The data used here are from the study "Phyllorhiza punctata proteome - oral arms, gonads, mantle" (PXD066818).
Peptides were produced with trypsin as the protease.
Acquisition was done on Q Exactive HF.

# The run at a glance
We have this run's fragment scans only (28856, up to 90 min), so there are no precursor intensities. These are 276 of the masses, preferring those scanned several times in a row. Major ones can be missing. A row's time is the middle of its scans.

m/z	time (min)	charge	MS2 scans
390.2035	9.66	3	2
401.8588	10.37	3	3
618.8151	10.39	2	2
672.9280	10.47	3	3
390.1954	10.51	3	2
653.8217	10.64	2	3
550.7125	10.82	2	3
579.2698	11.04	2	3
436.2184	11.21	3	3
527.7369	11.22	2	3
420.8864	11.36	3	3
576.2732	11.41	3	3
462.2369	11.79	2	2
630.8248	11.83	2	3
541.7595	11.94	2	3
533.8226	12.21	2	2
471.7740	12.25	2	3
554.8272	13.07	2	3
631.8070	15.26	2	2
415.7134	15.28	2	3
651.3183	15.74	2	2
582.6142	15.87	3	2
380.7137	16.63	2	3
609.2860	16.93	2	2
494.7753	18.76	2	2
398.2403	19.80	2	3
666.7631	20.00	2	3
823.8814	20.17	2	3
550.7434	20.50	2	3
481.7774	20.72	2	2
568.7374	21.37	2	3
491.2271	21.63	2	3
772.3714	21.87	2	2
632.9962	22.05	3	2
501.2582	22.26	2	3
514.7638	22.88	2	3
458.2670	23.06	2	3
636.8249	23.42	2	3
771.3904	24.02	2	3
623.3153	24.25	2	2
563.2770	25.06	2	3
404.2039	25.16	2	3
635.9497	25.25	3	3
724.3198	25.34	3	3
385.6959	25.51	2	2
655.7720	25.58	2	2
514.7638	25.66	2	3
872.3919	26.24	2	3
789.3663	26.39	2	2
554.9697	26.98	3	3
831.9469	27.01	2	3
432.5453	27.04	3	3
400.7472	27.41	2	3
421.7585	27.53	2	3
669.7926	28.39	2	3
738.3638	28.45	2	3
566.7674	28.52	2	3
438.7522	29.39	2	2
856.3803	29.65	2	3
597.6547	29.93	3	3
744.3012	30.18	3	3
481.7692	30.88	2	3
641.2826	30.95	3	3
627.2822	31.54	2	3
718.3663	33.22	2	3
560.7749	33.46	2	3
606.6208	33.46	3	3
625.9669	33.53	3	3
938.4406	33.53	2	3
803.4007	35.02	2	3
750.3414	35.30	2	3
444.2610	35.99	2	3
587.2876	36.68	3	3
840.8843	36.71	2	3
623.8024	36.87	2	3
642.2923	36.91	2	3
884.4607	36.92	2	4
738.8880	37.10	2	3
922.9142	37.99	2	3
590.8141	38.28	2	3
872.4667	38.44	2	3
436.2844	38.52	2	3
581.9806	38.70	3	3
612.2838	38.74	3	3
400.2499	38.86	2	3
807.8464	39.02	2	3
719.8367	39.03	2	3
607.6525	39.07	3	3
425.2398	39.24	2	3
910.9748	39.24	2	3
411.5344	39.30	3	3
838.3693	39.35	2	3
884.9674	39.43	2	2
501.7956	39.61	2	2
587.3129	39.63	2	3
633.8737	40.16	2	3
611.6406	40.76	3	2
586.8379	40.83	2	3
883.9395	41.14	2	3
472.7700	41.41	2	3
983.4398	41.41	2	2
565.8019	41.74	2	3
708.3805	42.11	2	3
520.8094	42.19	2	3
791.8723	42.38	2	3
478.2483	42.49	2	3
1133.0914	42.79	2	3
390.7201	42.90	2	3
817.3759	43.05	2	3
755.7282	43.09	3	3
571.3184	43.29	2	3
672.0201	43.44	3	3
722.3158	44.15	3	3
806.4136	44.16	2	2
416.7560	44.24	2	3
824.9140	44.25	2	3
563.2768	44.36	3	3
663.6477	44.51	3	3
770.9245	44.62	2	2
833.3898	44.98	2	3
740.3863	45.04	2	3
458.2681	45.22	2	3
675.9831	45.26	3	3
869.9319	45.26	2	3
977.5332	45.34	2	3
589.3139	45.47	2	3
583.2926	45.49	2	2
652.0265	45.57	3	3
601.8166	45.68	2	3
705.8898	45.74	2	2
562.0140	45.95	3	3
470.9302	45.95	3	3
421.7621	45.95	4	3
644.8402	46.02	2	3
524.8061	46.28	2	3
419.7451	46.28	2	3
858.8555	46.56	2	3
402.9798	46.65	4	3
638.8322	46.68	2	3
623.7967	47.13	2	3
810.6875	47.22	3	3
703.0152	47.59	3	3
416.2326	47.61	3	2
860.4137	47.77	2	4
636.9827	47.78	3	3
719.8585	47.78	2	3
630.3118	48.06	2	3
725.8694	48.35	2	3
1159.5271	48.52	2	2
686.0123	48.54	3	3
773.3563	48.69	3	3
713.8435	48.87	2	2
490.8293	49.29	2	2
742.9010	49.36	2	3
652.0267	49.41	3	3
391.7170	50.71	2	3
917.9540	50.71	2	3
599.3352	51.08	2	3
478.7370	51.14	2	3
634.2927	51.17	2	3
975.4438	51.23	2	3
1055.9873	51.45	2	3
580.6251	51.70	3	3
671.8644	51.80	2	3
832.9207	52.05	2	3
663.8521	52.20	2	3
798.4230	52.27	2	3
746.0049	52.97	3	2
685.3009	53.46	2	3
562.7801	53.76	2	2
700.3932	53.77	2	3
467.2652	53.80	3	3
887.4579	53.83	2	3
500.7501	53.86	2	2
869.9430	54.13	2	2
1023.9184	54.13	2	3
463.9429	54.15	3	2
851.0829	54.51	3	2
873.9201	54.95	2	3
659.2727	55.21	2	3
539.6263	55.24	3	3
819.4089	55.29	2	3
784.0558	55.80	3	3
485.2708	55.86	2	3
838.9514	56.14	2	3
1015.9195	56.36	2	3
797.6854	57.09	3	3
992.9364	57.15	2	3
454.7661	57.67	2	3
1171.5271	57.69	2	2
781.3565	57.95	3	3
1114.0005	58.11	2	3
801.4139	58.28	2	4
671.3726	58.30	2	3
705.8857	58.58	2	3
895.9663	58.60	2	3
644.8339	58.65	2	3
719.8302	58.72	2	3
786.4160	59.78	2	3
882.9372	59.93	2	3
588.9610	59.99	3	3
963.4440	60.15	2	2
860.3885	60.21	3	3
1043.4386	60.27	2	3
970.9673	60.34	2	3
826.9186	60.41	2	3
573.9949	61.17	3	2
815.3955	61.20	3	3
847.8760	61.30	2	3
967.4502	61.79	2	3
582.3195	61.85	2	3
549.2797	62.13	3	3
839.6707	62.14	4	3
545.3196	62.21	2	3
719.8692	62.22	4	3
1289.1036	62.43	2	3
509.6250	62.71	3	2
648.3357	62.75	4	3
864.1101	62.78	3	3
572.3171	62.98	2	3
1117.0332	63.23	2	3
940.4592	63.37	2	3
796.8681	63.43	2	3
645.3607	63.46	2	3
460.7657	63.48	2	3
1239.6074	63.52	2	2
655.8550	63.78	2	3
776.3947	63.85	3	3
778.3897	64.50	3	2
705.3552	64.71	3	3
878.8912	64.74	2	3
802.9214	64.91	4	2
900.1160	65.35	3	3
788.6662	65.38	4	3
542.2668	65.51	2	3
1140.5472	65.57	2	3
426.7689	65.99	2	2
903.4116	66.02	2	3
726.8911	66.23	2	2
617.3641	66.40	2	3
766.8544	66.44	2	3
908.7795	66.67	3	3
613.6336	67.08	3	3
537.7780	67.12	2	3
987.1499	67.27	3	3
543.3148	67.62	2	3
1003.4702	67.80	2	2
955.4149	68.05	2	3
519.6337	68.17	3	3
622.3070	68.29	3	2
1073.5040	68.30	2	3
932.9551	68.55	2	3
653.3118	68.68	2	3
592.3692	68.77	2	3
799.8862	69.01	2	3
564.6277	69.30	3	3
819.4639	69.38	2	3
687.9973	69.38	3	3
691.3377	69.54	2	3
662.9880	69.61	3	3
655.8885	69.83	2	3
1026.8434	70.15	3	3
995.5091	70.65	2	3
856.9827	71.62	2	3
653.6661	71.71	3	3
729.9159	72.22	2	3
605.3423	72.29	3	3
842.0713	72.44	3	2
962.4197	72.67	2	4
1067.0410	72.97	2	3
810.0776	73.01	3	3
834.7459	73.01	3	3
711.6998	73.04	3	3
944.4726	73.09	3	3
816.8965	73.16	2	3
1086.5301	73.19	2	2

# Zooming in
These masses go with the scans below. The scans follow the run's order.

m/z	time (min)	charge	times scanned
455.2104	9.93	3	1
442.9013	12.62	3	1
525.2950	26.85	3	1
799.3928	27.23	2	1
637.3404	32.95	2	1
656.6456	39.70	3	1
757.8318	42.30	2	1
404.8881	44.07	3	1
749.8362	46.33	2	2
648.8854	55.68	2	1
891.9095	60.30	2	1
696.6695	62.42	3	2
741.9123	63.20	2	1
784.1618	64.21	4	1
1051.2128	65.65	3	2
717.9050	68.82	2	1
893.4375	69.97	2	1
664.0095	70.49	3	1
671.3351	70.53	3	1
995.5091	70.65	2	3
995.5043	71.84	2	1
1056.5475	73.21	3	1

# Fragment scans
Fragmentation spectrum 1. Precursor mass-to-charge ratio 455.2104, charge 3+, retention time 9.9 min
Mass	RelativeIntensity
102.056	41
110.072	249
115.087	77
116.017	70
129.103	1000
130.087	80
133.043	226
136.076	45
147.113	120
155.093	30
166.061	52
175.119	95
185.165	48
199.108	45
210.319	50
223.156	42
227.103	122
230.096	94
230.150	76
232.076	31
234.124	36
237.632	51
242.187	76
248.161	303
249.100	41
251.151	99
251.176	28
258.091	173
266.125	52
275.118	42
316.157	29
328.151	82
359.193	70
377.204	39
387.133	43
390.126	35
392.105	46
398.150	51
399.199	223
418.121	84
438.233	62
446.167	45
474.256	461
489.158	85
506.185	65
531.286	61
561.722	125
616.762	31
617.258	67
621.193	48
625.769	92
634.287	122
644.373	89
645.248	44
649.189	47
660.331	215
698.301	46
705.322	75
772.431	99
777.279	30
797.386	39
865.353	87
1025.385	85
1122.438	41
Candidate peptides:
#1 LKPC(cam)C(cam)AC(cam)PETK	almost certain
Interpreted peaks:
  102.06 imm(E)
  129.10 y1-H2O
  130.09 y1-NH3
  133.04 imm(C(cam))
  147.11 y1
  230.15 y2-H2O
  237.63 y4^2
  242.19 b2
  248.16 y2
  328.15 internal PET
  359.19 y3-H2O
  377.20 y3
  387.13 internal C(cam)PE
  392.11 internal C(cam)C(cam)A
  418.12 internal PC(cam)C(cam)
  474.26 y4
  489.16 internal PC(cam)C(cam)A
  561.72 y9^2
  616.76 y10-H2O^2
  617.26 y5-NH3
  625.77 y10^2
  634.29 y5
  649.19 internal PC(cam)C(cam)AC(cam)
  705.32 y6
  865.35 y7
  1025.39 y8
  1122.44 y9

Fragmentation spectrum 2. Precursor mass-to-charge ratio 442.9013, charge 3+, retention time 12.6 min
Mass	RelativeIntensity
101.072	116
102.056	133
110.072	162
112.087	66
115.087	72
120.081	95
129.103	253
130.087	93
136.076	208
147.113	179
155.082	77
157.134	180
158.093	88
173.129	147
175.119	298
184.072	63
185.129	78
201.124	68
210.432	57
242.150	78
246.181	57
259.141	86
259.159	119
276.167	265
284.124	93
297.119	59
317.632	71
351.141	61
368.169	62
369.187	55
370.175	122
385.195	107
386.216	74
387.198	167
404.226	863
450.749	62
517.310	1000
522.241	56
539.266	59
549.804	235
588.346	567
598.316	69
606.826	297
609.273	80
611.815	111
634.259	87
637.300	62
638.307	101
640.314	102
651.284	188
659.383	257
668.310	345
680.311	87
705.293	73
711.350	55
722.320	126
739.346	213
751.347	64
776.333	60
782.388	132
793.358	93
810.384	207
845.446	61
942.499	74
Candidate peptides:
#1 THMLNAAADRVK	highly likely
Interpreted peaks:
  110.07 imm(H)
  112.09 imm(R-NH3)
  129.10 y1-H2O
  130.09 y1-NH3
  147.11 y1
  246.18 y2
  259.16 y4^2
  517.31 y4
  588.35 y5
  651.28 b6-NH3
  659.38 y6
  668.31 b6
  722.32 b7-NH3
  739.35 b7
  793.36 b8-NH3
  810.38 b8

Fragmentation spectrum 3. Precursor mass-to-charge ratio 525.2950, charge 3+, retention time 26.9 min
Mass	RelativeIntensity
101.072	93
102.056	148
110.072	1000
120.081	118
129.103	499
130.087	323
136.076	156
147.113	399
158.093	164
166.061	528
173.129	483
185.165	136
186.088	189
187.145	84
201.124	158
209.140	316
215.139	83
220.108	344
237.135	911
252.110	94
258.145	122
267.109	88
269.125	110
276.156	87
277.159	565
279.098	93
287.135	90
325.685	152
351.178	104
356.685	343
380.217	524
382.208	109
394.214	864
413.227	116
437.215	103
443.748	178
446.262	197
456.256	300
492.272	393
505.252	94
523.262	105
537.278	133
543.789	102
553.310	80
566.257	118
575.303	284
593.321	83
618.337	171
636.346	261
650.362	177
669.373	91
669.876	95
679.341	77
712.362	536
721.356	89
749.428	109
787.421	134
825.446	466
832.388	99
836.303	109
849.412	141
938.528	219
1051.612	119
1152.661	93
Candidate peptides:
#1 RGNSVPTILLTM(ox)QK	almost certain
Interpreted peaks:
  130.09 y1-NH3
  147.11 y1
  258.15 y2-NH3
  356.69 b7^2
  413.23 b8^2
  593.32 b6-H2O
  636.35 y5
  650.36 b12^2
  712.36 b7
  749.43 y6
  825.45 b8
  938.53 b9
  1051.61 b10
  1152.66 b11

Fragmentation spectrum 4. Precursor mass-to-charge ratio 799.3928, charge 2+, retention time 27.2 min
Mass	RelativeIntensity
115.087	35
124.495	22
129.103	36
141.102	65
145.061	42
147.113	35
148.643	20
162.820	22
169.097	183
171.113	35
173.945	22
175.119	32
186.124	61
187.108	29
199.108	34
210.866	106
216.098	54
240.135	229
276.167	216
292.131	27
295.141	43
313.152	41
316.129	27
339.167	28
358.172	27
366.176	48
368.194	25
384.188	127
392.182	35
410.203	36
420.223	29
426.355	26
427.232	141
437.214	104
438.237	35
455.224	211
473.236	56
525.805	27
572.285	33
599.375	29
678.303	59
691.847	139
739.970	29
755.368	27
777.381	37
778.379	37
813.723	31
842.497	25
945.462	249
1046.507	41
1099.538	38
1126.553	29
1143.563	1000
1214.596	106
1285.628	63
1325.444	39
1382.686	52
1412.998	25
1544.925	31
Candidate peptides:
#1 QSPAAPAGGTDEKPSGK	more likely than not
#2 QSPAAAPGGTDEKPSGK	less likely
Interpreted peaks for the leading candidate:
  129.10 y1-H2O
  141.10 internal PA-CO
  145.06 internal SG
  147.11 y1
  169.10 internal PA
  186.12 y2-H2O
  187.11 y2-NH3
  216.10 b2
  240.14 internal PAA
  295.14 b3-H2O
  313.15 b3
  366.18 b4-H2O
  384.19 b4
  427.23 a5
  437.21 b5-H2O
  455.22 b5
  572.29 y12^2
  691.85 y15^2
  1046.51 y11
  1143.56 y12
  1214.60 y13
  1285.63 y14
  1382.69 y15

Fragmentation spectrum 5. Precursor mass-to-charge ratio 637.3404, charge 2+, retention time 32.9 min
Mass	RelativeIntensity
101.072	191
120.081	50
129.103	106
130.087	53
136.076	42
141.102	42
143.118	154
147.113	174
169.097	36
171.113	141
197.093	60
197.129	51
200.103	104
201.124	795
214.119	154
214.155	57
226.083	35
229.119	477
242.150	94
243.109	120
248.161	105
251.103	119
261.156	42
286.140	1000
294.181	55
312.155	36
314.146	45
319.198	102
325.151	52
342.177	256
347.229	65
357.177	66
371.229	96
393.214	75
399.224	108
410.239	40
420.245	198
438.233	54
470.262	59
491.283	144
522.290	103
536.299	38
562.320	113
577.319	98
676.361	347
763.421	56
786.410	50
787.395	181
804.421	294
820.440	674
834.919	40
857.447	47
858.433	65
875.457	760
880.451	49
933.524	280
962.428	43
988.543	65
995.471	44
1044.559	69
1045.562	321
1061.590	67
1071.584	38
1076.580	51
Candidate peptides:
#1 DLGLAQNAATATK	almost certain
Interpreted peaks:
  101.07 imm(Q)
  129.10 y1-H2O
  130.09 y1-NH3
  143.12 internal LG-CO
  147.11 y1
  171.11 internal LG
  200.10 internal AQ
  201.12 a2
  229.12 b2
  242.15 internal GLA
  243.11 internal QN
  248.16 y2
  286.14 b3
  314.15 internal AQN
  319.20 y3
  371.23 a4
  399.22 b4
  420.25 y4
  438.23 y9^2
  470.26 b5
  491.28 y5
  562.32 y6
  676.36 y7
  786.41 y8-H2O
  787.40 y8-NH3
  804.42 y8
  857.45 y9-H2O
  858.43 y9-NH3
  875.46 y9
  988.54 y10
  1045.56 y11

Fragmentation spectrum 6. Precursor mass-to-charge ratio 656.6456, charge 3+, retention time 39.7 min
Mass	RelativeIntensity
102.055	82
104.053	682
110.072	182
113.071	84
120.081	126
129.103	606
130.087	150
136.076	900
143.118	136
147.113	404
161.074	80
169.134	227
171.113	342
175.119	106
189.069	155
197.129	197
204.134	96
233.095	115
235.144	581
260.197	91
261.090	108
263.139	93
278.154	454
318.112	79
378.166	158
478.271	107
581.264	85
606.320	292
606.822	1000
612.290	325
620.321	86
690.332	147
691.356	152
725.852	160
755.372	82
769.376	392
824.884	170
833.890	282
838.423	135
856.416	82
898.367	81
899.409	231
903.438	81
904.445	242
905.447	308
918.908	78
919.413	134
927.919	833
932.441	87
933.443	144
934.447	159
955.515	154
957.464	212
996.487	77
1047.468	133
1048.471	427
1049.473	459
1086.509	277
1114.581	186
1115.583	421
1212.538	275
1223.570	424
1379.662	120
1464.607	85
Candidate peptides:
#1 IGMESAGIH(ox)EATYNSIMK	highly likely
Interpreted peaks:
  102.06 imm(E)
  104.05 imm(M)
  110.07 imm(H)
  129.10 y1-H2O
  130.09 y1-NH3
  136.08 imm(Y)
  143.12 a2
  147.11 y1
  161.07 internal GM-CO
  171.11 b2
  189.07 internal GM
  233.10 internal ME-CO
  261.09 internal ME
  278.15 y2
  318.11 internal GME
  478.27 y4
  690.33 y12^2
  725.85 y13^2
  755.37 y6
  769.38 y14^2
  824.88 y15-H2O^2
  833.89 y15^2
  838.42 y7-H2O
  856.42 y7
  899.41 y16^2
  918.91 y17-H2O^2
  919.41 y17-NH3^2
  927.92 y17^2
  1379.66 y12

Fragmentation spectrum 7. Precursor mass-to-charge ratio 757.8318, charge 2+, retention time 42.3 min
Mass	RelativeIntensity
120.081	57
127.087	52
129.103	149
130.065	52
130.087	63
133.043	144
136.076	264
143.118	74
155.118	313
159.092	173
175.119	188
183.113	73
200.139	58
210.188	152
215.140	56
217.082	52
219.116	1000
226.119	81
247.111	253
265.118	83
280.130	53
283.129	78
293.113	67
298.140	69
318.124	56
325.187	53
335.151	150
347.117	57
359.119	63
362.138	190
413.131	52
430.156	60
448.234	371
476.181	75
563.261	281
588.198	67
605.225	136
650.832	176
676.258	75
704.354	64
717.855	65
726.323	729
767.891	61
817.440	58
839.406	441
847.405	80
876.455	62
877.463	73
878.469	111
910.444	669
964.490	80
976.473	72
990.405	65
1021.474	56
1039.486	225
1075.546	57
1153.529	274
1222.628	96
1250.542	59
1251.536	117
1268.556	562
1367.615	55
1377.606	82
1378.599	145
Candidate peptides:
#1 M(ox)VDNEAIYDIC(cam)R	more likely than not
#2 M(ox)VDNEALYDIC(cam)R	less likely
Interpreted peaks for the leading candidate:
  133.04 imm(C(cam))
  136.08 imm(Y)
  175.12 y1
  183.11 b2-CH4SO
  219.12 a2
  247.11 b2
  298.14 b3-CH4SO
  318.12 y2-NH3
  335.15 y2
  359.12 internal DNE
  362.14 b3
  430.16 internal DNEA
  448.23 y3
  476.18 b4
  563.26 y4
  588.20 b5-NH3
  605.23 b5
  676.26 b6
  726.32 y5
  839.41 y6
  910.44 y7
  1021.47 y8-H2O
  1039.49 y8
  1153.53 y9
  1250.54 y10-H2O
  1251.54 y10-NH3
  1268.56 y10
  1367.62 y11

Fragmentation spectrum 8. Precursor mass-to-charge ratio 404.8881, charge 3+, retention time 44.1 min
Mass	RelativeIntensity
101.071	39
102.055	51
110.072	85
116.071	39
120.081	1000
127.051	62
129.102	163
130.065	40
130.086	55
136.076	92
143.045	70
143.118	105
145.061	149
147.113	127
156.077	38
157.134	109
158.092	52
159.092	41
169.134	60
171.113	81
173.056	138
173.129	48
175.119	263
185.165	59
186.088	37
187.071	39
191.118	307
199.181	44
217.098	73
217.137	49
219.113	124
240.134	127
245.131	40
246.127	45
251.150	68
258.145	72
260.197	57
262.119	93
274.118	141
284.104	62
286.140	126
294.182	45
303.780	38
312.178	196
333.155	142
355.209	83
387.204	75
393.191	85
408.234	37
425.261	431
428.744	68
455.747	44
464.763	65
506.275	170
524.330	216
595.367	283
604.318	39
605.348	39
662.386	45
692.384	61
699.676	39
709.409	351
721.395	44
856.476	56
Candidate peptides:
#1 DGLAFNAVLHR	almost certain
Interpreted peaks:
  110.07 imm(H)
  120.08 imm(F)
  143.12 internal GL-CO
  145.06 a2
  158.09 y1-NH3
  171.11 internal GL
  173.06 b2
  175.12 y1
  186.09 internal NA
  191.12 internal AF-CO
  219.11 internal AF
  251.15 internal LH
  258.15 a3
  262.12 internal FN
  286.14 b3
  312.18 y2
  333.16 internal AFN
  355.21 y6^2
  408.23 y3-NH3
  425.26 y3
  428.74 y7^2
  455.75 y8-NH3^2
  524.33 y4
  595.37 y5
  692.38 y6-NH3
  709.41 y6
  856.48 y7

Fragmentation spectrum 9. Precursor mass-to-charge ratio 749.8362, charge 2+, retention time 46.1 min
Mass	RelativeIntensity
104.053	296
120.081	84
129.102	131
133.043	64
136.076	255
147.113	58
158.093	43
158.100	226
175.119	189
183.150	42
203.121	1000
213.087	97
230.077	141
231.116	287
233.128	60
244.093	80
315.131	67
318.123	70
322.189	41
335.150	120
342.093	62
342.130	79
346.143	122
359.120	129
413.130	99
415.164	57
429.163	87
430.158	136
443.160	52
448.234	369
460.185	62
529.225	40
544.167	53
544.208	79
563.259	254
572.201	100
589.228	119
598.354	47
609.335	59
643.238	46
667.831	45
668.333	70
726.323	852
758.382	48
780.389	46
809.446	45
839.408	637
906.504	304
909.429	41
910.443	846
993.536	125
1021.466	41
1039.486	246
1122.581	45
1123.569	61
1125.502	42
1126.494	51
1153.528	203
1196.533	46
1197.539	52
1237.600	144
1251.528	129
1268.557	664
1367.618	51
Candidate peptides:
#1 MVDNEAIYDIC(cam)R	more likely than not
#2 MVDNEALYDIC(cam)R	less likely
Interpreted peaks for the leading candidate:
  104.05 imm(M)
  133.04 imm(C(cam))
  136.08 imm(Y)
  158.09 y1-NH3
  175.12 y1
  203.12 a2
  230.08 internal DN
  231.12 b2
  244.09 internal NE
  315.13 internal NEA
  318.12 y2-NH3
  335.15 y2
  346.14 b3
  359.12 internal DNE
  430.16 internal DNEA
  443.16 b4-NH3
  448.23 y3
  460.19 b4
  563.26 y4
  572.20 b5-NH3
  589.23 b5
  643.24 b6-NH3
  726.32 y5
  839.41 y6
  910.44 y7
  1039.49 y8
  1153.53 y9
  1251.53 y10-NH3
  1268.56 y10
  1367.62 y11

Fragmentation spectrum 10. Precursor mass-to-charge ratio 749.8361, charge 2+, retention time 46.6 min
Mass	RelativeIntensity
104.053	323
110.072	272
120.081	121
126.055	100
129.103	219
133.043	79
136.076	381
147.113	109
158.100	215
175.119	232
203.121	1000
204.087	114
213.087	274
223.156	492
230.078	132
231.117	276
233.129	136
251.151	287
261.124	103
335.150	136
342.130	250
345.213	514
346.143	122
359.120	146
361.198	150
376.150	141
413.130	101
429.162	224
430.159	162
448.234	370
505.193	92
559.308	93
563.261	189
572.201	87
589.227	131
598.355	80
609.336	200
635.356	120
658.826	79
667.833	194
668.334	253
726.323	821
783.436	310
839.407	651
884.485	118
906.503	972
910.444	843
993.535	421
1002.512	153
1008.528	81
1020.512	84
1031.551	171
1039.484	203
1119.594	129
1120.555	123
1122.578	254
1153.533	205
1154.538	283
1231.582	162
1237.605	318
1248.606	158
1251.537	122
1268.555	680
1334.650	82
Candidate peptides:
#1 MVDNEAIYDIC(cam)R	more likely than not
#2 MVDNEALYDIC(cam)R	less likely
Interpreted peaks for the leading candidate:
  104.05 imm(M)
  133.04 imm(C(cam))
  136.08 imm(Y)
  175.12 y1
  203.12 a2
  230.08 internal DN
  231.12 b2
  335.15 y2
  346.14 b3
  359.12 internal DNE
  430.16 internal DNEA
  448.23 y3
  563.26 y4
  572.20 b5-NH3
  589.23 b5
  726.32 y5
  839.41 y6
  910.44 y7
  1039.48 y8
  1153.53 y9
  1154.54 y9 isotope
  1251.54 y10-NH3
  1268.56 y10

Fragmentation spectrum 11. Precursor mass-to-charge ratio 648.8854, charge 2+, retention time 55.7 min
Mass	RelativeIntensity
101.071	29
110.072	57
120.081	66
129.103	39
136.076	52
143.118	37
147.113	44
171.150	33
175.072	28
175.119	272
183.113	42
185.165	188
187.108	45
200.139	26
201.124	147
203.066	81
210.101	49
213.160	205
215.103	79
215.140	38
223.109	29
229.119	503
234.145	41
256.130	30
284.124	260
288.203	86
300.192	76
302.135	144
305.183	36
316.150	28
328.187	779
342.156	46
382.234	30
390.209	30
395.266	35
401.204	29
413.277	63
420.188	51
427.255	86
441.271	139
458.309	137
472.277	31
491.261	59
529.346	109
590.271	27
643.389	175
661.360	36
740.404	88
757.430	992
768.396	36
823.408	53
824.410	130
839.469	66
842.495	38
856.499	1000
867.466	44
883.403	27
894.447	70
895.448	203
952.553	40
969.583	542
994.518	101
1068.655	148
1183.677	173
Candidate peptides:
#1 IDVVINNAGILR	almost certain
Interpreted peaks:
  175.12 y1
  185.17 internal VI-CO
  187.11 internal DV-CO
  201.12 a2
  213.16 internal VI
  215.10 internal DV
  229.12 b2
  288.20 y2
  300.19 a3
  328.19 b3
  427.26 b4
  458.31 y4
  529.35 y5
  643.39 y6
  740.40 y7-NH3
  757.43 y7
  839.47 b8
  952.55 y9-NH3
  969.58 y9
  1068.66 y10
  1183.68 y11

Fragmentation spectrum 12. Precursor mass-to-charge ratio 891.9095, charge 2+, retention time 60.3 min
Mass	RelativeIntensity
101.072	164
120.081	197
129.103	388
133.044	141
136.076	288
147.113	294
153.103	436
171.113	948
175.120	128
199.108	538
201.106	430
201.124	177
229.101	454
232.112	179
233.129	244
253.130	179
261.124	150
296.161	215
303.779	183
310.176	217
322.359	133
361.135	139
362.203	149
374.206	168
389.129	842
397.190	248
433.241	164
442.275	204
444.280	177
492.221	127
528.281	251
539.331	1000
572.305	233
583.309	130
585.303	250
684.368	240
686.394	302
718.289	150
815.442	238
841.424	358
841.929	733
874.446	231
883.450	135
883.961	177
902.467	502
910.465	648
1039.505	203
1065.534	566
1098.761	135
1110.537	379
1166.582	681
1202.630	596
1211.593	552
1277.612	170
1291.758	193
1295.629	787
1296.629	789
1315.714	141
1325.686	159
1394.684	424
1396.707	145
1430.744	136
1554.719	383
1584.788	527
Candidate peptides:
#1 PMC(cam)VETFSEYPPLGR	almost certain
Interpreted peaks:
  120.08 imm(F)
  133.04 imm(C(cam))
  136.08 imm(Y)
  175.12 y1
  201.11 a2
  229.10 b2
  361.14 a3
  389.13 b3
  442.28 y4
  539.33 y5
  718.29 b6
  1065.53 y9
  1166.58 y10
  1277.61 y11-H2O
  1295.63 y11
  1296.63 y11 isotope
  1394.68 y12
  1554.72 y13

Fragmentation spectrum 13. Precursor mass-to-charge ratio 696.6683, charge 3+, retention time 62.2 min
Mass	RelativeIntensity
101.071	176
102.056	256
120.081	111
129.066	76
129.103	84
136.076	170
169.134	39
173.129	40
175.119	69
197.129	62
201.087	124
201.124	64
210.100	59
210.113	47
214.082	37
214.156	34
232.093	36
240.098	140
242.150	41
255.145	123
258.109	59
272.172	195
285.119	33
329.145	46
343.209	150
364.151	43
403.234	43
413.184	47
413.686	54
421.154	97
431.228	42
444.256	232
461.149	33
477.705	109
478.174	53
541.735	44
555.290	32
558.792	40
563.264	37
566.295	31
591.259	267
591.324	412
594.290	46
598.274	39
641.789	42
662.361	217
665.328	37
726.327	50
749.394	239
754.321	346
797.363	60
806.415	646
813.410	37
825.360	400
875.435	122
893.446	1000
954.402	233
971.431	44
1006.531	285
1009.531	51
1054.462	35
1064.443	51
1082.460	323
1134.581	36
Candidate peptides:
#1 C(cam)PYGLYAEQLSGSAFTAPR	almost certain
Interpreted peaks:
  101.07 imm(Q)
  102.06 imm(E)
  120.08 imm(F)
  136.08 imm(Y)
  173.13 internal LS-CO
  175.12 y1
  201.09 internal AE
  201.12 internal LS
  214.08 internal SGS-H2O
  214.16 internal QL-CO
  232.09 internal SGS
  240.10 internal EQ-H2O
  242.15 internal QL
  255.15 y2-NH3
  258.11 internal EQ
  272.17 y2
  329.15 internal AEQ
  343.21 y3
  364.15 internal YAE
  421.15 b3
  431.23 internal PYGL
  444.26 y4
  478.17 b4
  558.79 y11-H2O^2
  563.26 a5
  591.26 b5
  591.32 y5
  594.29 internal PYGLY
  662.36 y6
  665.33 internal PYGLYA
  726.33 a6
  749.39 y7
  754.32 b6
  797.36 a7
  806.42 y8
  825.36 b7
  875.44 y9-H2O
  893.45 y9
  954.40 b8
  1006.53 y10
  1054.46 a9
  1064.44 b9-H2O
  1082.46 b9
  1134.58 y11

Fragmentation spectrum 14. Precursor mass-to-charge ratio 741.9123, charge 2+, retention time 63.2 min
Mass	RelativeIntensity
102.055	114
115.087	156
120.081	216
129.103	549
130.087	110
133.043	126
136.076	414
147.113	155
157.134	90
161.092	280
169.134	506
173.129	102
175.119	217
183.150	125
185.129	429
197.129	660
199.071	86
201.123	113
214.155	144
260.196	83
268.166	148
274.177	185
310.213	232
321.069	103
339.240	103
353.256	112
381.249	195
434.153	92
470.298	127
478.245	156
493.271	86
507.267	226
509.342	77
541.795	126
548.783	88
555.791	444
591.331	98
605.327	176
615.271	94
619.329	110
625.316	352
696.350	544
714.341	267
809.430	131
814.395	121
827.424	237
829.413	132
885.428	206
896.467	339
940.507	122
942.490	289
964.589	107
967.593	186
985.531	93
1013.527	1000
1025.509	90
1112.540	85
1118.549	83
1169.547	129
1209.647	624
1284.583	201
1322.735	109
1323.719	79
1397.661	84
Candidate peptides:
#1 KPIGLC(cam)C(cam)IAPVLAA	almost certain
Interpreted peaks:
  133.04 imm(C(cam))
  161.09 y2
  268.17 internal PIG
  274.18 y3
  310.21 internal PVL
  339.24 b3
  381.25 internal PIGL
  434.15 internal LC(cam)C(cam)
  470.30 y5
  507.27 b9^2
  509.34 b5
  555.79 b10^2
  605.33 b11^2
  829.41 b7
  942.49 b8
  985.53 a9
  1013.53 b9
  1209.65 b11
  1322.74 b12

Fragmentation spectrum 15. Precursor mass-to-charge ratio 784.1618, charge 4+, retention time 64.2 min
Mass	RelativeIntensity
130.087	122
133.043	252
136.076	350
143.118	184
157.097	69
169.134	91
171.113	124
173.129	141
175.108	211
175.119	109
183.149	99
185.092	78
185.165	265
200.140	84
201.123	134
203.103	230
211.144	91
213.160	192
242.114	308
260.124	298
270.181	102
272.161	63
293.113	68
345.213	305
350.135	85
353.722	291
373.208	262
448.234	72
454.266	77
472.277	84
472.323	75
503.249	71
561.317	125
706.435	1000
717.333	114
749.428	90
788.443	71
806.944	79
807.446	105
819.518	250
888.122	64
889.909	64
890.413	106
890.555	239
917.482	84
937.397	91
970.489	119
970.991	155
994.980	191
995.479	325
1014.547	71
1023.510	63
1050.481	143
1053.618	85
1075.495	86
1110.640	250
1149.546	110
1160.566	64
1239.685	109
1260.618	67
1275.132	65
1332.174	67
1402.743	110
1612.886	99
Candidate peptides:
#1 TTGIVLDSGDGVSHT(-h2o)VPIYEGYALPHAILR	less likely
#2 TTGIVLDSGDGVSHT(-h2o)VPIYEGYALPHAIIR	less likely
#3 TTGIVLD(-h2o)SGDGVSHTVPIYEGYALPHAILR	less likely
#4 TTGIVLDSGD(-h2o)GVSHTVPIYEGYALPHAILR	less likely
Interpreted peaks for the leading candidate:
  136.08 imm(Y)
  143.12 internal GI-CO
  157.10 internal GV
  171.11 internal GI
  175.11 a2
  175.12 y1
  183.15 internal PI-CO
  185.09 b2-H2O
  185.17 internal IV-CO
  203.10 b2
  211.14 internal PI
  213.16 internal IV
  242.11 b3-H2O
  260.12 b3
  270.18 internal GIV
  272.16 internal TGI
  293.11 internal YE
  345.21 a4
  350.14 internal YEG
  353.72 y6^2
  373.21 b4
  454.27 b5-H2O
  472.28 b5
  472.32 y4
  503.25 internal PIYE
  706.44 y6
  806.94 y14^2
  807.45 y14^2 isotope
  819.52 y7
  890.56 y8
  1053.62 y9
  1110.64 y10
  1239.69 y11
  1275.13 y24^2
  1402.74 y12
  1612.89 y14

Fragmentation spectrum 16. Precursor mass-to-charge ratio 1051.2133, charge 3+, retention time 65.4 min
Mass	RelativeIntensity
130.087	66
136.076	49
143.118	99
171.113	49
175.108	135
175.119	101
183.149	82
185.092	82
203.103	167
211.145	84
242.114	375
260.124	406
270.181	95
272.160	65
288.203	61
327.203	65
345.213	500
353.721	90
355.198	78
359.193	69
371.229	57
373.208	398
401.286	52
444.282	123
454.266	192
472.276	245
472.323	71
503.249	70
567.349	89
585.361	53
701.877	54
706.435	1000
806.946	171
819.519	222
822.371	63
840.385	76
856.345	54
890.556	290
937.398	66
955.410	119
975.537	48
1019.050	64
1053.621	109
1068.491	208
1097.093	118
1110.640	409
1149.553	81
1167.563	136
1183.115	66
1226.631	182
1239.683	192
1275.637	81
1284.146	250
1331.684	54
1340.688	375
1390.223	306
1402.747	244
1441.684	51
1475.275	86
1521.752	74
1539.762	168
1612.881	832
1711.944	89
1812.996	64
Candidate peptides:
#1 TTGIVLDSGDGVSHTVPIYEGYALPHAILR	about even
#2 TTGIVLDSGDGVSHTVPIYEGYALPHAIIR	about even
Interpreted peaks for the leading candidate:
  136.08 imm(Y)
  143.12 internal GI-CO
  171.11 internal GI
  175.11 a2
  175.12 y1
  183.15 internal PI-CO
  185.09 b2-H2O
  203.10 b2
  211.15 internal PI
  242.11 b3-H2O
  260.12 b3
  270.18 internal GIV
  272.16 internal TGI
  288.20 y2
  345.21 a4
  353.72 y6^2
  355.20 b4-H2O
  371.23 internal TGIV
  373.21 b4
  401.29 y3
  444.28 a5
  454.27 b5-H2O
  472.28 b5
  472.32 y4
  503.25 internal PIYE
  567.35 b6-H2O
  585.36 b6
  701.88 y12^2
  706.44 y6
  806.95 y14^2
  819.52 y7
  890.56 y8
  975.54 y17^2
  1019.05 y18^2
  1053.62 y9
  1097.09 y20^2
  1110.64 y10
  1183.12 y22^2
  1226.63 y23^2
  1239.68 y11
  1275.64 y24-NH3^2
  1284.15 y24^2
  1390.22 y26^2
  1402.75 y12
  1475.28 y28^2
  1521.75 b16-H2O
  1539.76 b16
  1612.88 y14
  1711.94 y15
  1813.00 y16

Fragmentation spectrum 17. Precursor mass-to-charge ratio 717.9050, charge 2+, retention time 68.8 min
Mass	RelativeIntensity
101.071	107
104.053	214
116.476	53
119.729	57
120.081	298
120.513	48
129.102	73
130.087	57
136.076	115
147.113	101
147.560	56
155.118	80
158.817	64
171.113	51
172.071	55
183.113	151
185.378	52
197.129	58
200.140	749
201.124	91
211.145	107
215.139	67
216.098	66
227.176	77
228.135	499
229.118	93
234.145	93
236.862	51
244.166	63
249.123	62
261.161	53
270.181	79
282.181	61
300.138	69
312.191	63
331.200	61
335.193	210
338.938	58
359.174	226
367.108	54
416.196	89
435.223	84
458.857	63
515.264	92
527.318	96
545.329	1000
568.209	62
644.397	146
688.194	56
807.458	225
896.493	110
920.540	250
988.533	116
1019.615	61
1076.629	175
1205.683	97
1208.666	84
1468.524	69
Candidate peptides:
#1 NLMGVIYVPLTSK	almost certain
Interpreted peaks:
  104.05 imm(M)
  129.10 y1-H2O
  130.09 y1-NH3
  136.08 imm(Y)
  147.11 y1
  197.13 internal VP
  200.14 a2
  211.15 internal PL
  215.14 internal LT
  228.14 b2
  234.15 y2
  270.18 internal GVI
  312.19 internal PLT
  335.19 y3
  359.17 b3
  416.20 b4
  515.26 b5
  527.32 y5-H2O
  545.33 y5
  644.40 y6
  807.46 y7
  920.54 y8
  1019.62 y9
  1076.63 y10

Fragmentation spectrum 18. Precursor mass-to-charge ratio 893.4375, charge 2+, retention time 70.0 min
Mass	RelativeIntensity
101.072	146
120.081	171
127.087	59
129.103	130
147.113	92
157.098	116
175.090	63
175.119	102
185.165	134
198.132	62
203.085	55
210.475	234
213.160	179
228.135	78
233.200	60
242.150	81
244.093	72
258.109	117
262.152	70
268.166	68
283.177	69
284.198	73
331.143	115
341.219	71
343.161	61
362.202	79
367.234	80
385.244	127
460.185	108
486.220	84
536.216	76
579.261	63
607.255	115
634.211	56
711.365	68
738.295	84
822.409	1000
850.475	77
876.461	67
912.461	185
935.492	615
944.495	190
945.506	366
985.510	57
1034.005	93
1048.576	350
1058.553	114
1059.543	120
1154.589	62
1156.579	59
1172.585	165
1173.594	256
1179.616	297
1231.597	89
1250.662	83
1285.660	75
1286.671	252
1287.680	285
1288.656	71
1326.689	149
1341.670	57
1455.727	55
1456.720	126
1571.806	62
Candidate peptides:
#1 AMQEFMILPTGASSFR	almost certain
Interpreted peaks:
  101.07 imm(Q)
  120.08 imm(F)
  175.09 a2
  175.12 y1
  203.09 b2
  331.14 b3
  460.19 b4
  536.22 internal MQEF
  579.26 a5
  607.26 b5
  738.30 b6
  822.41 y8
  935.49 y9
  1048.58 y10
  1179.62 y11
  1326.69 y12
  1455.73 y13

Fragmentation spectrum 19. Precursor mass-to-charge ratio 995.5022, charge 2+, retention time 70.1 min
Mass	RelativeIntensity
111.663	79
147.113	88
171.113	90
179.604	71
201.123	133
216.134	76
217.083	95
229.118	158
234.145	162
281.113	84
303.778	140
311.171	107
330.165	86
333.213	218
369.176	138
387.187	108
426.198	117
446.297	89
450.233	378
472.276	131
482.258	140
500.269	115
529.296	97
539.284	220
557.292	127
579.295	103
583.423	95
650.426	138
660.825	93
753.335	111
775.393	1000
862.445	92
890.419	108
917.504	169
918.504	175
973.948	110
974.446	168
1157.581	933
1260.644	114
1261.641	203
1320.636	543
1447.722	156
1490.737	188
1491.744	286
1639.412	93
Candidate peptides:
#1 GISELGIYPAVDPLDSTSR	highly likely
Interpreted peaks:
  171.11 b2
  201.12 internal IS
  217.08 internal SE
  229.12 internal LD
  330.17 internal ISE
  369.18 b4-H2O
  387.19 b4
  450.23 y4
  472.28 a5
  482.26 b5-H2O
  500.27 b5
  529.30 a6
  539.28 b6-H2O
  557.29 b6
  579.30 y11^2
  660.83 y12^2
  775.39 y7
  890.42 y8
  1157.58 y11
  1320.64 y12
  1490.74 y14
  1491.74 y14 isotope

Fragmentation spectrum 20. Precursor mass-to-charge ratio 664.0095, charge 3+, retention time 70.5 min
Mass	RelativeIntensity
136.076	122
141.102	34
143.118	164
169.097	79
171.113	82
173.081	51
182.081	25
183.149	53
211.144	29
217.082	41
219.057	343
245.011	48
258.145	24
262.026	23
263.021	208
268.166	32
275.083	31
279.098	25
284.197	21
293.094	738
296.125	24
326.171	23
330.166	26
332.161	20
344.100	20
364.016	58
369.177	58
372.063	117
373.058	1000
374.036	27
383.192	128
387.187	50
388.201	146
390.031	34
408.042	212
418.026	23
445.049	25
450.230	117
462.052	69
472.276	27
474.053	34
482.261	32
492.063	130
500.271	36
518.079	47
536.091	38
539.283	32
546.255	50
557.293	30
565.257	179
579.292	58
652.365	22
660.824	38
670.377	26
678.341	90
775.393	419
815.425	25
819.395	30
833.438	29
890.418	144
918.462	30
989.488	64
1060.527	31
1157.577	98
The same neutral mass as scan 19, at another charge and at about the same time. Shared peaks include that scan's b5, b6, y4, y7, y8, y11, y11^2 and y12^2.
Candidate peptides:
#1 GISELGIYPAVDPLDSTSR	almost certain
Interpreted peaks:
  136.08 imm(Y)
  143.12 a2
  171.11 b2
  258.15 b3
  268.17 internal PAV
  284.20 internal LGI
  326.17 internal DPL
  330.17 internal ISE
  332.16 internal YPA
  369.18 b4-H2O
  383.19 internal PAVD
  387.19 b4
  388.20 y7^2
  450.23 y4
  472.28 a5
  482.26 b5-H2O
  500.27 b5
  539.28 b6-H2O
  557.29 b6
  565.26 y5
  579.29 y11^2
  652.37 b7-H2O
  660.82 y12^2
  670.38 b7
  678.34 y6
  775.39 y7
  815.43 b8-H2O
  833.44 b8
  890.42 y8
  989.49 y9
  1060.53 y10
  1157.58 y11

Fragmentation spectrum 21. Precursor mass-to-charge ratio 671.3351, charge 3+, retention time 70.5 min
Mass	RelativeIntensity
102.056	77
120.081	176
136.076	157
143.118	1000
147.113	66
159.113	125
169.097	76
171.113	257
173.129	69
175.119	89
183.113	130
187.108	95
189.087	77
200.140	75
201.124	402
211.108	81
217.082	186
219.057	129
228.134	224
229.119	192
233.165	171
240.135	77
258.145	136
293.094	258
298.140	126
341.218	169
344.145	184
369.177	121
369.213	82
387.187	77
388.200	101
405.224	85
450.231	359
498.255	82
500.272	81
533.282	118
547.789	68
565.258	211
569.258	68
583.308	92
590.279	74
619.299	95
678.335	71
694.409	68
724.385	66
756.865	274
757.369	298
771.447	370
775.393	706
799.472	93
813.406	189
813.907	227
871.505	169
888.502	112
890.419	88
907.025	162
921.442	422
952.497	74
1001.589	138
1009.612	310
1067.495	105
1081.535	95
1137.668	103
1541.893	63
Against scan 20, the neutral mass is about 21.98 Da heavier. The peaks in common include scan 20's b3, b4, b5, y4, y5, y6, y7 and y7^2. Shifted by that mass, divided by the ion's charge: scan 20's y11^2 to 590.28.
Candidate peptides:
#1 GISELGIYPAVDPLDSTSR with a sodium ion in place of a proton (+21.982 Da) (unlocalised)	highly likely
Interpreted peaks:
  102.06 imm(E)
  136.08 imm(Y)
  143.12 a2
  169.10 internal PA
  171.11 b2
  173.13 internal IS-CO
  175.12 y1
  183.11 internal IS-H2O
  189.09 internal ST
  201.12 internal IS
  217.08 internal SE
  229.12 internal LD
  240.14 b3-H2O
  258.15 b3
  369.18 b4-H2O
  387.19 b4
  388.20 y7^2
  450.23 y4
  500.27 b5
  565.26 y5
  590.28 y11^2
  678.34 y6
  756.87 y14^2
  757.37 y7-H2O
  775.39 y7
  813.41 y15^2
  813.91 y15^2 isotope
  921.44 y17^2

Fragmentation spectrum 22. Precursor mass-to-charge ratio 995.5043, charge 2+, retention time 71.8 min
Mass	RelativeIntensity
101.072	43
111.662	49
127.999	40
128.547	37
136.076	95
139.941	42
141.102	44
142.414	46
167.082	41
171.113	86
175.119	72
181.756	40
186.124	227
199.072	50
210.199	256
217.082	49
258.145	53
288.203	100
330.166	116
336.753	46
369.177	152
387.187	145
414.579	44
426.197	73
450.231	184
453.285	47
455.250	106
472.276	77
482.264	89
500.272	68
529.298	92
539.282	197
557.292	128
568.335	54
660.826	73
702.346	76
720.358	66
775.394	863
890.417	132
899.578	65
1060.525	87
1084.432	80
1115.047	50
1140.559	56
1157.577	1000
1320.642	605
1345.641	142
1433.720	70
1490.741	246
Same precursor as scan 19, but 2 min later. The peaks in common include scan 19's b6, y4, y7, y8, y11, y12, y12^2 and y14.
Candidate peptides:
#1 GISELGIYPAVDPLDSTSR	highly likely
Interpreted peaks:
  136.08 imm(Y)
  171.11 b2
  175.12 y1
  199.07 internal SE-H2O
  217.08 internal SE
  258.15 b3
  330.17 internal ISE
  369.18 b4-H2O
  387.19 b4
  450.23 y4
  472.28 a5
  482.26 b5-H2O
  500.27 b5
  529.30 a6
  539.28 b6-H2O
  557.29 b6
  660.83 y12^2
  775.39 y7
  890.42 y8
  1060.53 y10
  1140.56 y11-NH3
  1157.58 y11
  1320.64 y12
  1433.72 y13
  1490.74 y14

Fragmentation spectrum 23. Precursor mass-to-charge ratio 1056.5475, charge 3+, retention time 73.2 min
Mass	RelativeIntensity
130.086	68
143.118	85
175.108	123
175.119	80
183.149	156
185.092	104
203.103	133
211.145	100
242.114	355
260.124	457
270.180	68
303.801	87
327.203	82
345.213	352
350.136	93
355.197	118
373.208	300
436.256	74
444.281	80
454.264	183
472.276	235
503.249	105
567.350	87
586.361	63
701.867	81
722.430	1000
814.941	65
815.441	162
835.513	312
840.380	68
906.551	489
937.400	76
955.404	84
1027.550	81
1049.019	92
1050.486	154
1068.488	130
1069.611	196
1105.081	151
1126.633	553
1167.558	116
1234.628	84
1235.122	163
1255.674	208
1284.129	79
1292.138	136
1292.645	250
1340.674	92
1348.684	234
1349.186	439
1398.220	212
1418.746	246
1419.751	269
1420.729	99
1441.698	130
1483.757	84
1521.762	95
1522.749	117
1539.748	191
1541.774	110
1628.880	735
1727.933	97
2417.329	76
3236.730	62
Candidate peptides:
#1 TTGIVLDSGDGVSHTVPIYEGYALP(ox)HAILR	less likely
#2 TTGIVLDSGDGVSHTVPIYEGYALP(ox)HAIIR	less likely
#3 TTGIVLDSGDGVSHTVPIYEGYALPH(ox)AILR	less likely
Interpreted peaks for the leading candidate:
  175.11 a2
  175.12 y1
  183.15 internal PI-CO
  185.09 b2-H2O
  203.10 b2
  211.15 internal PI
  242.11 b3-H2O
  260.12 b3
  270.18 internal GIV
  345.21 a4
  350.14 internal YEG
  355.20 b4-H2O
  373.21 b4
  444.28 a5
  454.26 b5-H2O
  472.28 b5
  503.25 internal PIYE
  567.35 b6-H2O
  722.43 y6
  814.94 y14^2
  835.51 y7
  906.55 y8
  1069.61 y9
  1105.08 y20^2
  1126.63 y10
  1234.63 y23^2
  1235.12 y23^2 isotope
  1255.67 y11
  1292.14 y24^2
  1292.65 y24^2 isotope
  1398.22 y26^2
  1418.75 y12
  1419.75 y12 isotope
  1521.76 b16-H2O
  1539.75 b16
  1628.88 y14
  1727.93 y15

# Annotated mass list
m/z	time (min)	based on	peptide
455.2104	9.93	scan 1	LKPC(cam)C(cam)AC(cam)PETK
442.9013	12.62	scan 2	THMLNAAADRVK
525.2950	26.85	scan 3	RGNSVPTILLTM(ox)QK
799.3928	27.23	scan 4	QSPAAPAGGTDEKPSGK (uncertain)
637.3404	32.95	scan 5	DLGLAQNAATATK
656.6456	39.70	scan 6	IGMESAGIH(ox)EATYNSIMK
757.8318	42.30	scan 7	M(ox)VDNEAIYDIC(cam)R (I or L uncertain)
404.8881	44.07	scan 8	DGLAFNAVLHR
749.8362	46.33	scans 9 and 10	MVDNEAIYDIC(cam)R (I or L uncertain)
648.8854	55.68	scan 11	IDVVINNAGILR
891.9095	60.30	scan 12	PMC(cam)VETFSEYPPLGR
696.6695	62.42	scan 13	C(cam)PYGLYAEQLSGSAFTAPR
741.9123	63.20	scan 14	KPIGLC(cam)C(cam)IAPVLAA
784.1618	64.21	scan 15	TTGIVLDSGDGVSHT(-h2o)VPIYEGYALPHAILR (only a guess)
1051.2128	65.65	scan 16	TTGIVLDSGDGVSHTVPIYEGYALPHAILR (I or L uncertain)
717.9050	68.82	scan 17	NLMGVIYVPLTSK
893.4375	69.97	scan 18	AMQEFMILPTGASSFR
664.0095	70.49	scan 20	GISELGIYPAVDPLDSTSR
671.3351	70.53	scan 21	GISELGIYPAVDPLDSTSR and a sodium ion in place of a proton (+21.982 Da), position not fixed by the fragments
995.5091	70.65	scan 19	GISELGIYPAVDPLDSTSR
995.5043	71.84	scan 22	GISELGIYPAVDPLDSTSR
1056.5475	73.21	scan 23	TTGIVLDSGDGVSHTVPIYEGYALP(ox)HAILR (only a guess)